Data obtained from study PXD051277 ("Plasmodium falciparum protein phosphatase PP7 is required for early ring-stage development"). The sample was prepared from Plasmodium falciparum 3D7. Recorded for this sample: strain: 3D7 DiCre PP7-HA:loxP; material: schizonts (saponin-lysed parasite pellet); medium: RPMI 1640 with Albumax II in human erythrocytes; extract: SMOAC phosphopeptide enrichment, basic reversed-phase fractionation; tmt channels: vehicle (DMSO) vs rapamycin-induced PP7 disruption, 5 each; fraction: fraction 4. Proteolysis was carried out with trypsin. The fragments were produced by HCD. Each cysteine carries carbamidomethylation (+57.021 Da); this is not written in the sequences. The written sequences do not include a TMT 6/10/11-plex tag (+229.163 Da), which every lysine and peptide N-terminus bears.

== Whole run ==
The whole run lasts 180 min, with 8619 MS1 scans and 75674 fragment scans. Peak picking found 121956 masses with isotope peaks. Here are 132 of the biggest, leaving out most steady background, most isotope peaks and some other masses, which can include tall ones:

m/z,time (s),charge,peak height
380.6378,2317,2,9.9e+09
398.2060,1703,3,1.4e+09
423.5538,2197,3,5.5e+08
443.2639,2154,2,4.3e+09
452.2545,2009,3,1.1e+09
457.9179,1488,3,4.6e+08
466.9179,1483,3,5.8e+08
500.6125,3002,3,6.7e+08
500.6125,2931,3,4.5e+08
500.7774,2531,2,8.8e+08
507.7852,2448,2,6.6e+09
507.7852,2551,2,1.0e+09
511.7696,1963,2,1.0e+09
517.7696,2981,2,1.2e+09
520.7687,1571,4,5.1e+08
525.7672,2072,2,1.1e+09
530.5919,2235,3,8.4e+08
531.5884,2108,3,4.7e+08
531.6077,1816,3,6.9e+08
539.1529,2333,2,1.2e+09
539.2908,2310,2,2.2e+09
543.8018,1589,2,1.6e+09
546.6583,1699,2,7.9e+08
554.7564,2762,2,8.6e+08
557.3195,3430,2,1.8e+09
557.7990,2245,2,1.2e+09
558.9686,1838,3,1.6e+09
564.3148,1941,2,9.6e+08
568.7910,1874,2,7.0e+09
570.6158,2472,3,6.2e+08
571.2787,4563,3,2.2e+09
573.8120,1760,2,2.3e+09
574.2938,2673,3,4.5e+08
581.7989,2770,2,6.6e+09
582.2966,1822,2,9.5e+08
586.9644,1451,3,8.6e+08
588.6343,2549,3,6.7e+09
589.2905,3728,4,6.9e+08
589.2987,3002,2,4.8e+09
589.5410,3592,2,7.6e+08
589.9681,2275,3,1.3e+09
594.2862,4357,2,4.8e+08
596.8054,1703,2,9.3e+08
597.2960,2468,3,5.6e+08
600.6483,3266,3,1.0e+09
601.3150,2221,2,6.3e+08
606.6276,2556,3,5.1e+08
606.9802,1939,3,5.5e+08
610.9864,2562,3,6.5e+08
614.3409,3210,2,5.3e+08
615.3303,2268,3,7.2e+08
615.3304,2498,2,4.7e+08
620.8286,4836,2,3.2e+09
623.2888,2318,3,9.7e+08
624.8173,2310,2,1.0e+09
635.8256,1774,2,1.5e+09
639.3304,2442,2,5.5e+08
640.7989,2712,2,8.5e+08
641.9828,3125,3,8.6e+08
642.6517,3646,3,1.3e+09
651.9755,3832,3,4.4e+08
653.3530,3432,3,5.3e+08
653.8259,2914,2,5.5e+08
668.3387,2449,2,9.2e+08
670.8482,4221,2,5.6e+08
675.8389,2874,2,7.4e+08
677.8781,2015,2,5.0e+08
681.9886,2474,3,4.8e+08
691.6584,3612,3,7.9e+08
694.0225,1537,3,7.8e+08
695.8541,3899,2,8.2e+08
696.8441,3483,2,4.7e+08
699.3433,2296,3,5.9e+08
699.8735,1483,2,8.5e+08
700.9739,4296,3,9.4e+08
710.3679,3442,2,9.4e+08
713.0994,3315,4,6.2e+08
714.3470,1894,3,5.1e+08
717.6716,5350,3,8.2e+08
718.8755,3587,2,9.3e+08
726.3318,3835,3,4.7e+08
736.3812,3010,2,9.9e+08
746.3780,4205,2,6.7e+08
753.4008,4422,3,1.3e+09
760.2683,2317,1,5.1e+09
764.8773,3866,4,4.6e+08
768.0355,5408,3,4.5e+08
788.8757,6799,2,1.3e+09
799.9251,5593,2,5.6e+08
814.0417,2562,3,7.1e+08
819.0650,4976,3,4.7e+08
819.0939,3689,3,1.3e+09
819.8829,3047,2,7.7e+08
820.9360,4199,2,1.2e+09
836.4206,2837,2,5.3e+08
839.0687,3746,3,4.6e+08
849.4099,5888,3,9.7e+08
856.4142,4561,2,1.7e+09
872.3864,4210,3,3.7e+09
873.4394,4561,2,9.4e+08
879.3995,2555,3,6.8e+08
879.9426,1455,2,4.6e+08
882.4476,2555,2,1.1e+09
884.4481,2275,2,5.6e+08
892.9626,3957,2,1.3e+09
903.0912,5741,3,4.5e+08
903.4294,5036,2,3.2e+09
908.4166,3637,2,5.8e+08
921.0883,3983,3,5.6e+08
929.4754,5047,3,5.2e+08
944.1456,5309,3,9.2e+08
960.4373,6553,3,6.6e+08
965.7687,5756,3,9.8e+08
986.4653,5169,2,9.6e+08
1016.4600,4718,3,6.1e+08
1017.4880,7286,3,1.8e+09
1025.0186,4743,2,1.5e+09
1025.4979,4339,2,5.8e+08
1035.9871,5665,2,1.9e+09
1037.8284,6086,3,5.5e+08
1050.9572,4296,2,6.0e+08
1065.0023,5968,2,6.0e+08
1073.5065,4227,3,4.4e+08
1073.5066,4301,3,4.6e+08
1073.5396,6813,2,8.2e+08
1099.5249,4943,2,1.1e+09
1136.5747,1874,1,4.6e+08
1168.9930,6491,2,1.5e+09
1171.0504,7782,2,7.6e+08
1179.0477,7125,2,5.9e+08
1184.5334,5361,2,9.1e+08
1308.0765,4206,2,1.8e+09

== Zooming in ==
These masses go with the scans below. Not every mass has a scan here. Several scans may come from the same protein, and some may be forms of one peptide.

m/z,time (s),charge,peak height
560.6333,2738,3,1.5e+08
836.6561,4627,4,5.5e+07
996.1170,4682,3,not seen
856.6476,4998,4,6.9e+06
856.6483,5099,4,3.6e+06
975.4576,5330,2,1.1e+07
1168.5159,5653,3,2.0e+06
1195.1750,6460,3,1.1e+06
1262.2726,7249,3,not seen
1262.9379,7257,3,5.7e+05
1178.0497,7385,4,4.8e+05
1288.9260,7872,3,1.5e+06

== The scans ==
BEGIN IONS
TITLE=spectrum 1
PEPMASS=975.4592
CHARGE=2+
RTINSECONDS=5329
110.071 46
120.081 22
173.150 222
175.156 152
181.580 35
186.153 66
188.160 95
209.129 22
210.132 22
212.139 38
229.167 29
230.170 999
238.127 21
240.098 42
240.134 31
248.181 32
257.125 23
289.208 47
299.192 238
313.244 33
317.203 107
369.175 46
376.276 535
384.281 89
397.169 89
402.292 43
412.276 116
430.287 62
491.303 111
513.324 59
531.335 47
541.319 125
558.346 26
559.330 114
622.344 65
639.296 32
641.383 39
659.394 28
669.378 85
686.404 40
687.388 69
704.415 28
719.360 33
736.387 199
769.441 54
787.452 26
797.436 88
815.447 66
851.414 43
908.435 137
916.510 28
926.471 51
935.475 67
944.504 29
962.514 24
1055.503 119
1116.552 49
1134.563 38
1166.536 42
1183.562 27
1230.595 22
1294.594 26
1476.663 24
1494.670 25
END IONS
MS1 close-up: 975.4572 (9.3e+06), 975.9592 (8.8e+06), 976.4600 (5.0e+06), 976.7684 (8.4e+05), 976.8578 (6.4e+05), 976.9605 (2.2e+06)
Possible sequences:
* S[Phospho]LEQQFGDNMDK: confident
Protein: Sporozoite and liver stage tryptophan-rich protein, putative (PF3D7_0830500, Q8IBD1)
Ion assignments: 376.28 (y1) | 491.30 (y2) | 622.34 (y3) | 736.39 (y4) | 851.41 (y5) | 908.44 (y6) | 1055.50 (y7) | 1183.56 (y8) | 397.17 (b1) | 639.30 (b3) | 719.36 (y4-NH3) | 1166.54 (y8-NH3) | 1294.59 (y9-NH3) | 412.28 (b2-H3PO4) | 541.32 (b3-H3PO4) | 669.38 (b4-H3PO4) | 797.44 (b5-H3PO4) | 944.50 (b6-H3PO4) | 1116.55 (b8-H3PO4) | 1230.60 (b9-H3PO4) | 1476.66 (b11-H3PO4) | 369.18 (a1) | 926.47 (parent-H3PO4^2) | 120.08 (immonium F) | 230.17 (cleaved tag)

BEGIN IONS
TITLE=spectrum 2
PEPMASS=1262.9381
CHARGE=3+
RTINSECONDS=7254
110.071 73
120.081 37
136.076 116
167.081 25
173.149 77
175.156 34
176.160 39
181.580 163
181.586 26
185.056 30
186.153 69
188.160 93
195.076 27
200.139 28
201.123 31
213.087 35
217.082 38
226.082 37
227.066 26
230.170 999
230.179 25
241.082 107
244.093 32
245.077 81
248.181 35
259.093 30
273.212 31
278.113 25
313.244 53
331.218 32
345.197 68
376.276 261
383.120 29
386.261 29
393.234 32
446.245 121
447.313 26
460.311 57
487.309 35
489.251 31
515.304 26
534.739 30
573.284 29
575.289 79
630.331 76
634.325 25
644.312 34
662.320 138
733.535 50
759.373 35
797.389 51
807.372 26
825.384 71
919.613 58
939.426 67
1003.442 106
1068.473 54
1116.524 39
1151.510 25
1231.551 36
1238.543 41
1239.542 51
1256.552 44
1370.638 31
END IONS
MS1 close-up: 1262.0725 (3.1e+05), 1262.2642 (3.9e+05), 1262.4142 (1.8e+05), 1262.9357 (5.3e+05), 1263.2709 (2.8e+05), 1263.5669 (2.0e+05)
Possible sequences:
* TDESYNETSLLS[Phospho]SDEEGEVNLEDWKK with an M+2 precursor: possible
* TDESYNETSLLSS[Phospho]DEEGEVNLEDWKK with an M+2 precursor: possible
* TDESYNETS[Phospho]LLSSDEEGEVNLEDWKK with an M+2 precursor: unlikely
The peaks do not settle the modification site.
Protein: Sporozoite and liver stage tryptophan-rich protein, putative (PF3D7_0830500, Q8IBD1)
Ion assignments for the leading candidate: 376.28 (y1) | 733.54 (y2) | 919.61 (y3) | 460.31 (y3^2) | 331.22 (b1) | 446.25 (b2) | 575.29 (b3) | 662.32 (b4) | 825.38 (b5) | 939.43 (b6) | 1068.47 (b7) | 1256.55 (b9) | 644.31 (b4-H2O) | 807.37 (b5-H2O) | 1151.51 (b8-H2O) | 1238.54 (b9-H2O) | 634.33 (a4) | 797.39 (a5) | 136.08 (immonium Y) | 230.17 (cleaved tag) | 1239.54 (b9-H2O 13C)

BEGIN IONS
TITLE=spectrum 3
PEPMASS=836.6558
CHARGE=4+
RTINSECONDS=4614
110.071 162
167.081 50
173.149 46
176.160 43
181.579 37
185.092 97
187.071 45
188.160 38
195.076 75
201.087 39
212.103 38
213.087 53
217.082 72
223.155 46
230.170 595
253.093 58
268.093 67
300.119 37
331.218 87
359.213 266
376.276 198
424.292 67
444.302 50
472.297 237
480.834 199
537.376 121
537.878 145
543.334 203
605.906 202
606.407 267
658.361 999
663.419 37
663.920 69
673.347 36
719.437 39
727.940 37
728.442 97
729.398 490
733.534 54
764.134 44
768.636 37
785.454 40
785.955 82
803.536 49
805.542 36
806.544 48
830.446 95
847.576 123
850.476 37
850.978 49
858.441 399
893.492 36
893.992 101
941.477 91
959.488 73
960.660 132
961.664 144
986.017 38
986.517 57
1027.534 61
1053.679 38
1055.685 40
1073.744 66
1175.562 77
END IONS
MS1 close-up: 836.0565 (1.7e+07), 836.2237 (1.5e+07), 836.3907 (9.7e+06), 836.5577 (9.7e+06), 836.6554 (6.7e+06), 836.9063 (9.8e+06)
Possible sequences:
* ELADAETTDTS[Phospho]DSEDEDHIINKK: possible
* ELADAETTDT[Phospho]SDSEDEDHIINKK: unlikely
* ELADAETTDTSDS[Phospho]EDEDHIINKK: unlikely
The peaks do not settle the modification site.
Protein: Sporozoite and liver stage tryptophan-rich protein, putative (PF3D7_0830500, Q8IBD1)
Ion assignments for the leading candidate: 376.28 (y1) | 733.53 (y2) | 847.58 (y3) | 424.29 (y3^2) | 960.66 (y4) | 480.83 (y4^2) | 1073.74 (y5) | 537.38 (y5^2) | 605.91 (y6^2) | 663.42 (y7^2) | 727.94 (y8^2) | 785.45 (y9^2) | 893.49 (y11^2) | 359.21 (b1) | 472.30 (b2) | 543.33 (b3) | 658.36 (b4) | 729.40 (b5) | 858.44 (b6) | 959.49 (b7) | 1175.56 (b9) | 941.48 (b7-H2O) | 331.22 (a1) | 444.30 (a2) | 830.45 (a6) | 187.07 (int AD) | 201.09 (int AE) | 217.08 (int TD) | 253.09 (int DH) | 110.07 (immonium H) | 230.17 (cleaved tag) | 537.88 (y5^2 13C) | 606.41 (y6^2 13C) | 961.66 (y4 13C)

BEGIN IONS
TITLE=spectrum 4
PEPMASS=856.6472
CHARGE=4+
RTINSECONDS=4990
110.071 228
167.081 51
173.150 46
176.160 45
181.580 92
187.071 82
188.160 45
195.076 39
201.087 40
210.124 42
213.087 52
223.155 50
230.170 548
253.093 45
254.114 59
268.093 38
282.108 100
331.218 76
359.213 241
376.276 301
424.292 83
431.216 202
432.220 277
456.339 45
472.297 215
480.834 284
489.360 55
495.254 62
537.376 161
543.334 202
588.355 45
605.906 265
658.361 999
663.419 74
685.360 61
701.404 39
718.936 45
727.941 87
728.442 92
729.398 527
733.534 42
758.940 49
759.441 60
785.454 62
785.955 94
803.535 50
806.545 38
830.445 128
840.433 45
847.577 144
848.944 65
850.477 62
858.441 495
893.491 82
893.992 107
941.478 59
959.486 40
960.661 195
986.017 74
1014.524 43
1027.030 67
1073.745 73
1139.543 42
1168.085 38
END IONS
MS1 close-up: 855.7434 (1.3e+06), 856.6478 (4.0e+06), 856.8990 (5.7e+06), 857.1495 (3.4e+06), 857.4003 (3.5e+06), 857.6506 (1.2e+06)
Possible sequences:
* ELADAETTDT[Phospho]S[Phospho]DSEDEDHIINKK: unlikely
* ELADAETT[Phospho]DTS[Phospho]DSEDEDHIINKK: unlikely
* ELADAETT[Phospho]DT[Phospho]SDSEDEDHIINKK: unlikely
* ELADAETTDTS[Phospho]DS[Phospho]EDEDHIINKK: unlikely
The peaks do not settle the modification site.
Protein: Sporozoite and liver stage tryptophan-rich protein, putative (PF3D7_0830500, Q8IBD1)
Ion assignments for the leading candidate: 376.28 (y1) | 733.53 (y2) | 847.58 (y3) | 424.29 (y3^2) | 960.66 (y4) | 480.83 (y4^2) | 1073.75 (y5) | 537.38 (y5^2) | 605.91 (y6^2) | 663.42 (y7^2) | 727.94 (y8^2) | 785.45 (y9^2) | 893.49 (y11^2) | 359.21 (b1) | 472.30 (b2) | 543.33 (b3) | 658.36 (b4) | 729.40 (b5) | 858.44 (b6) | 959.49 (b7) | 718.94 (y8-H2O^2) | 840.43 (b6-H2O) | 941.48 (b7-H2O) | 331.22 (a1) | 701.40 (a5) | 830.45 (a6) | 187.07 (int AD) | 201.09 (int AE) | 253.09 (int DH) | 110.07 (immonium H) | 230.17 (cleaved tag) | 728.44 (y8^2 13C) | 785.96 (y9^2 13C) | 893.99 (y11^2 13C)

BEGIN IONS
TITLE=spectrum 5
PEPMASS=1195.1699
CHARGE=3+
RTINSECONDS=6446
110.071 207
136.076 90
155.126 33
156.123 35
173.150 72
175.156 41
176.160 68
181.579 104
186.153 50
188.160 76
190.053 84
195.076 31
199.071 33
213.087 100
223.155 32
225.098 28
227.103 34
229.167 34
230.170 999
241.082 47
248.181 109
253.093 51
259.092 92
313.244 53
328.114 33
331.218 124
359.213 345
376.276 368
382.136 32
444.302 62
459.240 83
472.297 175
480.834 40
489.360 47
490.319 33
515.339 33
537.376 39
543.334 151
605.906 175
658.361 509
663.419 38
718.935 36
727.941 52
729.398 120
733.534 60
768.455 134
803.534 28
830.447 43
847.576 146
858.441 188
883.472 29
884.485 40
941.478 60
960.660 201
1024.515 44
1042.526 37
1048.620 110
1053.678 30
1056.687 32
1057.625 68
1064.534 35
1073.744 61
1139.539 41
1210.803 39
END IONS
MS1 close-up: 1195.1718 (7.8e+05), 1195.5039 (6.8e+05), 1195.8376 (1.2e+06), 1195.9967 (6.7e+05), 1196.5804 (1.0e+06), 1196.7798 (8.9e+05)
Possible sequences:
* ELADAET[Phospho]TDT[Phospho]S[Phospho]DS[Phospho]EDEDHIINKK: possible
* ELADAETT[Phospho]DT[Phospho]S[Phospho]DS[Phospho]EDEDHIINKK: unlikely
* ELADAET[Phospho]T[Phospho]DTS[Phospho]DS[Phospho]EDEDHIINKK: unlikely
* ELADAET[Phospho]T[Phospho]DT[Phospho]SDS[Phospho]EDEDHIINKK: unlikely
The peaks do not settle the modification site.
Protein: Sporozoite and liver stage tryptophan-rich protein, putative (PF3D7_0830500, Q8IBD1)
Ion assignments for the leading candidate: 376.28 (y1) | 733.53 (y2) | 847.58 (y3) | 960.66 (y4) | 480.83 (y4^2) | 1073.74 (y5) | 537.38 (y5^2) | 1210.80 (y6) | 605.91 (y6^2) | 663.42 (y7^2) | 727.94 (y8^2) | 359.21 (b1) | 472.30 (b2) | 543.33 (b3) | 658.36 (b4) | 729.40 (b5) | 858.44 (b6) | 718.94 (y8-H2O^2) | 884.49 (y11-H3PO4^2) | 941.48 (b7-H3PO4) | 1042.53 (b8-H3PO4) | 331.22 (a1) | 444.30 (a2) | 515.34 (a3) | 830.45 (a6) | 225.10 (int DH-CO) | 253.09 (int DH) | 382.14 (int EDH) | 110.07 (immonium H) | 230.17 (cleaved tag)

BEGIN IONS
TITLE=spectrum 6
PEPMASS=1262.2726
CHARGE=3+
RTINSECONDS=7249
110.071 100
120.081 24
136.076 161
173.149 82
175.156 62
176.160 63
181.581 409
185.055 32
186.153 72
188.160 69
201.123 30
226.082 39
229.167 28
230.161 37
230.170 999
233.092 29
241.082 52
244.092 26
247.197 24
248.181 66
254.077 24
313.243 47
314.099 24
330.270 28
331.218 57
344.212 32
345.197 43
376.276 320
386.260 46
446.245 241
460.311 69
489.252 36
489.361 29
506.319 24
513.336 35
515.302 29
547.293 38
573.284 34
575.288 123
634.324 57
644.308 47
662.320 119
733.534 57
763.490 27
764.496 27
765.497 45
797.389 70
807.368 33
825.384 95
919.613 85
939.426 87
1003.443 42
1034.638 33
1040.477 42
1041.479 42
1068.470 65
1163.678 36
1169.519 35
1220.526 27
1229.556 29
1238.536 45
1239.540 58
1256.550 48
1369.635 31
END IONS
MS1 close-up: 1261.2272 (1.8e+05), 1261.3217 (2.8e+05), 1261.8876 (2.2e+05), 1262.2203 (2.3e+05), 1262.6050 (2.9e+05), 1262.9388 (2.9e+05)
Possible sequences:
* TDESYNETSLLS[Phospho]SDEEGEVNLEDWKK: possible
* TDESYNETSLLSS[Phospho]DEEGEVNLEDWKK: possible
The peaks do not settle the modification site.
Protein: Sporozoite and liver stage tryptophan-rich protein, putative (PF3D7_0830500, Q8IBD1)
Ion assignments for the leading candidate: 376.28 (y1) | 733.53 (y2) | 919.61 (y3) | 460.31 (y3^2) | 1034.64 (y4) | 1163.68 (y5) | 331.22 (b1) | 446.25 (b2) | 575.29 (b3) | 662.32 (b4) | 825.38 (b5) | 939.43 (b6) | 1068.47 (b7) | 1169.52 (b8) | 1256.55 (b9) | 1369.64 (b10) | 644.31 (b4-H2O) | 807.37 (b5-H2O) | 1238.54 (b9-H2O) | 547.29 (a3) | 634.32 (a4) | 797.39 (a5) | 1040.48 (a7) | 136.08 (immonium Y) | 230.17 (cleaved tag) | 1041.48 (a7 13C) | 1239.54 (b9-H2O 13C)

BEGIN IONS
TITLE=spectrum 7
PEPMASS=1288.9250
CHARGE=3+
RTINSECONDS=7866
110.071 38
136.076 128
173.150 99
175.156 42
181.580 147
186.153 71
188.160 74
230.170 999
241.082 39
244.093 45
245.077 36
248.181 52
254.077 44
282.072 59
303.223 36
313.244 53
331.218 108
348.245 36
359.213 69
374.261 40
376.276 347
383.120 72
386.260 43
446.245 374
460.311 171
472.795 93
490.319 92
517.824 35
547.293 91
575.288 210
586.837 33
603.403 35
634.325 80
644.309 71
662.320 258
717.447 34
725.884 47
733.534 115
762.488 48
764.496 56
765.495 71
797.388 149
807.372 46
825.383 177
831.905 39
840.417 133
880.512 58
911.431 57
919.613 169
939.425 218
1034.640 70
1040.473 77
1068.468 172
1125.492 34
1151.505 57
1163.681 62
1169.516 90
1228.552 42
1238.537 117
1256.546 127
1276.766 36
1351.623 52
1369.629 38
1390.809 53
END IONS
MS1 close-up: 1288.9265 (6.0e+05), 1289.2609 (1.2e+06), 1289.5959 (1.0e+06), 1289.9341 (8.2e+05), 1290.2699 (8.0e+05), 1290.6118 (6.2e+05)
Possible sequences:
* TDESYNETSLLS[Phospho]S[Phospho]DEEGEVNLEDWKK: probable
Protein: Sporozoite and liver stage tryptophan-rich protein, putative (PF3D7_0830500, Q8IBD1)
Ion assignments: 376.28 (y1) | 733.53 (y2) | 919.61 (y3) | 460.31 (y3^2) | 1034.64 (y4) | 517.82 (y4^2) | 1163.68 (y5) | 1276.77 (y6) | 1390.81 (y7) | 331.22 (b1) | 446.25 (b2) | 575.29 (b3) | 662.32 (b4) | 825.38 (b5) | 939.43 (b6) | 1068.47 (b7) | 1169.52 (b8) | 1256.55 (b9) | 1369.63 (b10) | 644.31 (b4-H2O) | 807.37 (b5-H2O) | 1151.51 (b8-H2O) | 1238.54 (b9-H2O) | 1351.62 (b10-H2O) | 303.22 (a1) | 547.29 (a3) | 634.33 (a4) | 797.39 (a5) | 911.43 (a6) | 1040.47 (a7) | 1228.55 (a9) | 244.09 (int NE) | 245.08 (int DE) | 136.08 (immonium Y) | 230.17 (cleaved tag)

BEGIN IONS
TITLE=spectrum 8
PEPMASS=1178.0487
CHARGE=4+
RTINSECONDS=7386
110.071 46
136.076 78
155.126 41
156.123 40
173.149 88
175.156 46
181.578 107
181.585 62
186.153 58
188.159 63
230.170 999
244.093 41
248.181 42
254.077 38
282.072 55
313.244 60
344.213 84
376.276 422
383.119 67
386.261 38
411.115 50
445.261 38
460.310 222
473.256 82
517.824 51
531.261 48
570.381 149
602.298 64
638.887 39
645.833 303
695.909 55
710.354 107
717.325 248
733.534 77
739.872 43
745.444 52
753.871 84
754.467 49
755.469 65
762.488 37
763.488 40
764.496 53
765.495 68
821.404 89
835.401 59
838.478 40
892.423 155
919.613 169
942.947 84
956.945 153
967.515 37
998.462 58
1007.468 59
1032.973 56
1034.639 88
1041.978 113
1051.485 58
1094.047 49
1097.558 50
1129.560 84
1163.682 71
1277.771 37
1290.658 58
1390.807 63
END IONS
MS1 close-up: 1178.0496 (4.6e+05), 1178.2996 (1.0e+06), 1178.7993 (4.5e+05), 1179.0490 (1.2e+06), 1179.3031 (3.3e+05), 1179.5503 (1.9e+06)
Possible sequences:
* NEEDKTDESYNETS[Phospho]LLS[Phospho]SDEEGEVNLEDWKK: unlikely
* NEEDKTDESYNETS[Phospho]LLSS[Phospho]DEEGEVNLEDWKK: unlikely
* NEEDKTDESYNET[Phospho]SLLS[Phospho]SDEEGEVNLEDWKK: unlikely
* NEEDKTDESYNET[Phospho]SLLSS[Phospho]DEEGEVNLEDWKK: unlikely
The peaks do not settle the modification site.
Protein: Sporozoite and liver stage tryptophan-rich protein, putative (PF3D7_0830500, Q8IBD1)
Ion assignments for the leading candidate: 376.28 (y1) | 733.53 (y2) | 919.61 (y3) | 460.31 (y3^2) | 1034.64 (y4) | 517.82 (y4^2) | 1163.68 (y5) | 638.89 (y6^2) | 1390.81 (y7) | 695.91 (y7^2) | 745.44 (y8^2) | 838.48 (y10^2) | 967.52 (y12^2) | 344.21 (b1) | 473.26 (b2) | 602.30 (b3) | 717.33 (b4) | 1290.66 (b7) | 645.83 (b7^2) | 710.35 (b8^2) | 753.87 (b9^2) | 835.40 (b10^2) | 892.42 (b11^2) | 956.95 (b12^2) | 1007.47 (b13^2) | 998.46 (b13-H2O^2) | 1041.98 (b14-H3PO4^2) | 445.26 (a2) | 244.09 (int NE) | 136.08 (immonium Y) | 230.17 (cleaved tag)

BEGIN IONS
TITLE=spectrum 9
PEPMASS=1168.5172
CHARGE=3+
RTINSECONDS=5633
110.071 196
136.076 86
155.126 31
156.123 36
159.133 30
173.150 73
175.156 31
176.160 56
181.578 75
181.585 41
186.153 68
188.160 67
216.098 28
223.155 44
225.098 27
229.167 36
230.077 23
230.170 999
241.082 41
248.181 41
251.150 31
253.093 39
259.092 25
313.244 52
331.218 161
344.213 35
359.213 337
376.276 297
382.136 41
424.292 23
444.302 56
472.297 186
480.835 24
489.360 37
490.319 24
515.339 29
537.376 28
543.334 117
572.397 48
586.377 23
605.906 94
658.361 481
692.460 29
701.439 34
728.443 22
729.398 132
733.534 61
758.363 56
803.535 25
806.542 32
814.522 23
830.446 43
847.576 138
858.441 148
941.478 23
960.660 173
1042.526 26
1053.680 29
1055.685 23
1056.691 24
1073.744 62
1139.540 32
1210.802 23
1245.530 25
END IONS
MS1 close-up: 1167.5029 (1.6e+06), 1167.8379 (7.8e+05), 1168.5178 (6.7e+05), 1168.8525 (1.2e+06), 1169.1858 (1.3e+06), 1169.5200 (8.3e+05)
Possible sequences:
* ELADAETT[Phospho]DT[Phospho]S[Phospho]DSEDEDHIINKK: unlikely
* ELADAETT[Phospho]DTS[Phospho]DS[Phospho]EDEDHIINKK: unlikely
* ELADAET[Phospho]TDT[Phospho]S[Phospho]DSEDEDHIINKK: unlikely
* ELADAET[Phospho]TDTS[Phospho]DS[Phospho]EDEDHIINKK: unlikely
The peaks do not settle the modification site.
Protein: Sporozoite and liver stage tryptophan-rich protein, putative (PF3D7_0830500, Q8IBD1), if the peptide is right
Ion assignments for the leading candidate: 376.28 (y1) | 733.53 (y2) | 847.58 (y3) | 424.29 (y3^2) | 960.66 (y4) | 480.84 (y4^2) | 1073.74 (y5) | 537.38 (y5^2) | 1210.80 (y6) | 605.91 (y6^2) | 359.21 (b1) | 472.30 (b2) | 543.33 (b3) | 658.36 (b4) | 729.40 (b5) | 858.44 (b6) | 941.48 (b7-H2O) | 1042.53 (b8-H3PO4) | 331.22 (a1) | 444.30 (a2) | 515.34 (a3) | 830.45 (a6) | 223.16 (int HI-CO) | 225.10 (int DH-CO) | 251.15 (int HI) | 253.09 (int DH) | 382.14 (int EDH) | 110.07 (immonium H) | 230.17 (cleaved tag)

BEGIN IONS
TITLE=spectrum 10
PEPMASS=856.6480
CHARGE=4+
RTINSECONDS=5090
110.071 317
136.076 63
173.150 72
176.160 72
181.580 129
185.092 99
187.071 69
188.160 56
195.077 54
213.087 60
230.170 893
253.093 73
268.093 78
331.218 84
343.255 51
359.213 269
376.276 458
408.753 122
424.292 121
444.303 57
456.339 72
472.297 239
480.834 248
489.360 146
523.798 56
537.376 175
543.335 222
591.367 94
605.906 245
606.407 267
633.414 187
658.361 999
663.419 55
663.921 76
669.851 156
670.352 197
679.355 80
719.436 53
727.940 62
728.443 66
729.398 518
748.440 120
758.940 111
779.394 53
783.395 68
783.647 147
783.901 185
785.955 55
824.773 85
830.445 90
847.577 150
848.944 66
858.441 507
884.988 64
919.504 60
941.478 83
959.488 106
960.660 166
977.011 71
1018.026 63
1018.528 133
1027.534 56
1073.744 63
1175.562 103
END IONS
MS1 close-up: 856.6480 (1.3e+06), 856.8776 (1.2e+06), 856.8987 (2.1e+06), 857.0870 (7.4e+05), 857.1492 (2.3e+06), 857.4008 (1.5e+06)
Possible sequences:
* ELADAETTDTS[Phospho]DS[Phospho]EDEDHIINKK: possible
* ELADAETTDT[Phospho]S[Phospho]DSEDEDHIINKK: unlikely
* ELADAETTDT[Phospho]SDS[Phospho]EDEDHIINKK: unlikely
The peaks do not settle the modification site.
Protein: Sporozoite and liver stage tryptophan-rich protein, putative (PF3D7_0830500, Q8IBD1)
Ion assignments for the leading candidate: 376.28 (y1) | 847.58 (y3) | 424.29 (y3^2) | 960.66 (y4) | 480.83 (y4^2) | 1073.74 (y5) | 537.38 (y5^2) | 605.91 (y6^2) | 663.42 (y7^2) | 727.94 (y8^2) | 359.21 (b1) | 472.30 (b2) | 543.34 (b3) | 658.36 (b4) | 729.40 (b5) | 858.44 (b6) | 959.49 (b7) | 1175.56 (b9) | 941.48 (b7-H2O) | 331.22 (a1) | 444.30 (a2) | 830.45 (a6) | 187.07 (int AD) | 253.09 (int DH) | 110.07 (immonium H) | 230.17 (cleaved tag) | 606.41 (y6^2 13C) | 663.92 (y7^2 13C) | 728.44 (y8^2 13C)

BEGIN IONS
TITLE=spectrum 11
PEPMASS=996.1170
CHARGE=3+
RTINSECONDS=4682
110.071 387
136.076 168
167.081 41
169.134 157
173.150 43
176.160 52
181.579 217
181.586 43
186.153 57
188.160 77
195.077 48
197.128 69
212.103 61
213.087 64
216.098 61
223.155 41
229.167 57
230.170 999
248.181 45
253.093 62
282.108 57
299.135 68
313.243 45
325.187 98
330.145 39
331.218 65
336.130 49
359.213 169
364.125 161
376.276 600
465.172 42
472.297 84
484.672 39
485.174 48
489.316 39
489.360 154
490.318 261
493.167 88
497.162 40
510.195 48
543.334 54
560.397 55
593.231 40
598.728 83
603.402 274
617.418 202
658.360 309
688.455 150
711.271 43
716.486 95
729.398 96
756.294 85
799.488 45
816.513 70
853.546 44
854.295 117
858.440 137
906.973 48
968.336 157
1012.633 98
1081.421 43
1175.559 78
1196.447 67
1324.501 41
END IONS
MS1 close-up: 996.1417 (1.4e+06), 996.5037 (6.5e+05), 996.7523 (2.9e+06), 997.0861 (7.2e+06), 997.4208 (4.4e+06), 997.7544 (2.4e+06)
Possible sequences:
* ELADAETTDTSDS[Phospho]EDEDHIINK: unlikely
* ELADAETTDTS[Phospho]DSEDEDHIINK: unlikely
* ELADAETTDT[Phospho]SDSEDEDHIINK: unlikely
The peaks do not settle the modification site.
Protein: Sporozoite and liver stage tryptophan-rich protein, putative (PF3D7_0830500, Q8IBD1)
Ion assignments for the leading candidate: 376.28 (y1) | 490.32 (y2) | 603.40 (y3) | 716.49 (y4) | 853.55 (y5) | 359.21 (b1) | 472.30 (b2) | 543.33 (b3) | 658.36 (b4) | 729.40 (b5) | 858.44 (b6) | 1175.56 (b9) | 331.22 (a1) | 497.16 (int DEDH) | 110.07 (immonium H) | 230.17 (cleaved tag)

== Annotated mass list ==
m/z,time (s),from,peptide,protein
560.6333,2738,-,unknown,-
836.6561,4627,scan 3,ELADAETTDTS[Phospho]DSEDEDHIINKK (site uncertain),"Sporozoite and liver stage tryptophan-rich protein, putative (Q8IBD1)"
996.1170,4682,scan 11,ELADAETTDTSDS[Phospho]EDEDHIINK (site uncertain),"Sporozoite and liver stage tryptophan-rich protein, putative (Q8IBD1)"
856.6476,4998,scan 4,ELADAETTDT[Phospho]S[Phospho]DSEDEDHIINKK (site uncertain),"Sporozoite and liver stage tryptophan-rich protein, putative (Q8IBD1)"
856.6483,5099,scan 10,ELADAETTDTS[Phospho]DS[Phospho]EDEDHIINKK (site uncertain),"Sporozoite and liver stage tryptophan-rich protein, putative (Q8IBD1)"
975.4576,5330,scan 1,S[Phospho]LEQQFGDNMDK,"Sporozoite and liver stage tryptophan-rich protein, putative (Q8IBD1)"
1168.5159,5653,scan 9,ELADAETT[Phospho]DT[Phospho]S[Phospho]DSEDEDHIINKK (only a guess),"Sporozoite and liver stage tryptophan-rich protein, putative (Q8IBD1), if the peptide is right"
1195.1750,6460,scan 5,ELADAET[Phospho]TDT[Phospho]S[Phospho]DS[Phospho]EDEDHIINKK (site uncertain),"Sporozoite and liver stage tryptophan-rich protein, putative (Q8IBD1)"
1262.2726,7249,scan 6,TDESYNETSLLS[Phospho]SDEEGEVNLEDWKK (site uncertain),"Sporozoite and liver stage tryptophan-rich protein, putative (Q8IBD1)"
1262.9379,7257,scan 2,TDESYNETSLLS[Phospho]SDEEGEVNLEDWKK with an M+2 precursor (site uncertain),"Sporozoite and liver stage tryptophan-rich protein, putative (Q8IBD1)"
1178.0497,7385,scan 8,NEEDKTDESYNETS[Phospho]LLS[Phospho]SDEEGEVNLEDWKK (site uncertain),"Sporozoite and liver stage tryptophan-rich protein, putative (Q8IBD1)"
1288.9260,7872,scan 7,TDESYNETSLLS[Phospho]S[Phospho]DEEGEVNLEDWKK,"Sporozoite and liver stage tryptophan-rich protein, putative (Q8IBD1)"

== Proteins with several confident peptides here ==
- Scans 1, 2, 3, 4, 5, 6, 7, 8, 10 and 11: 5 peptides of Sporozoite and liver stage tryptophan-rich protein, putative (PF3D7_0830500, Q8IBD1). These scans cover residues 93-115, 143-173 and 403-414 of its 675 residues. Scan 9 may belong here too.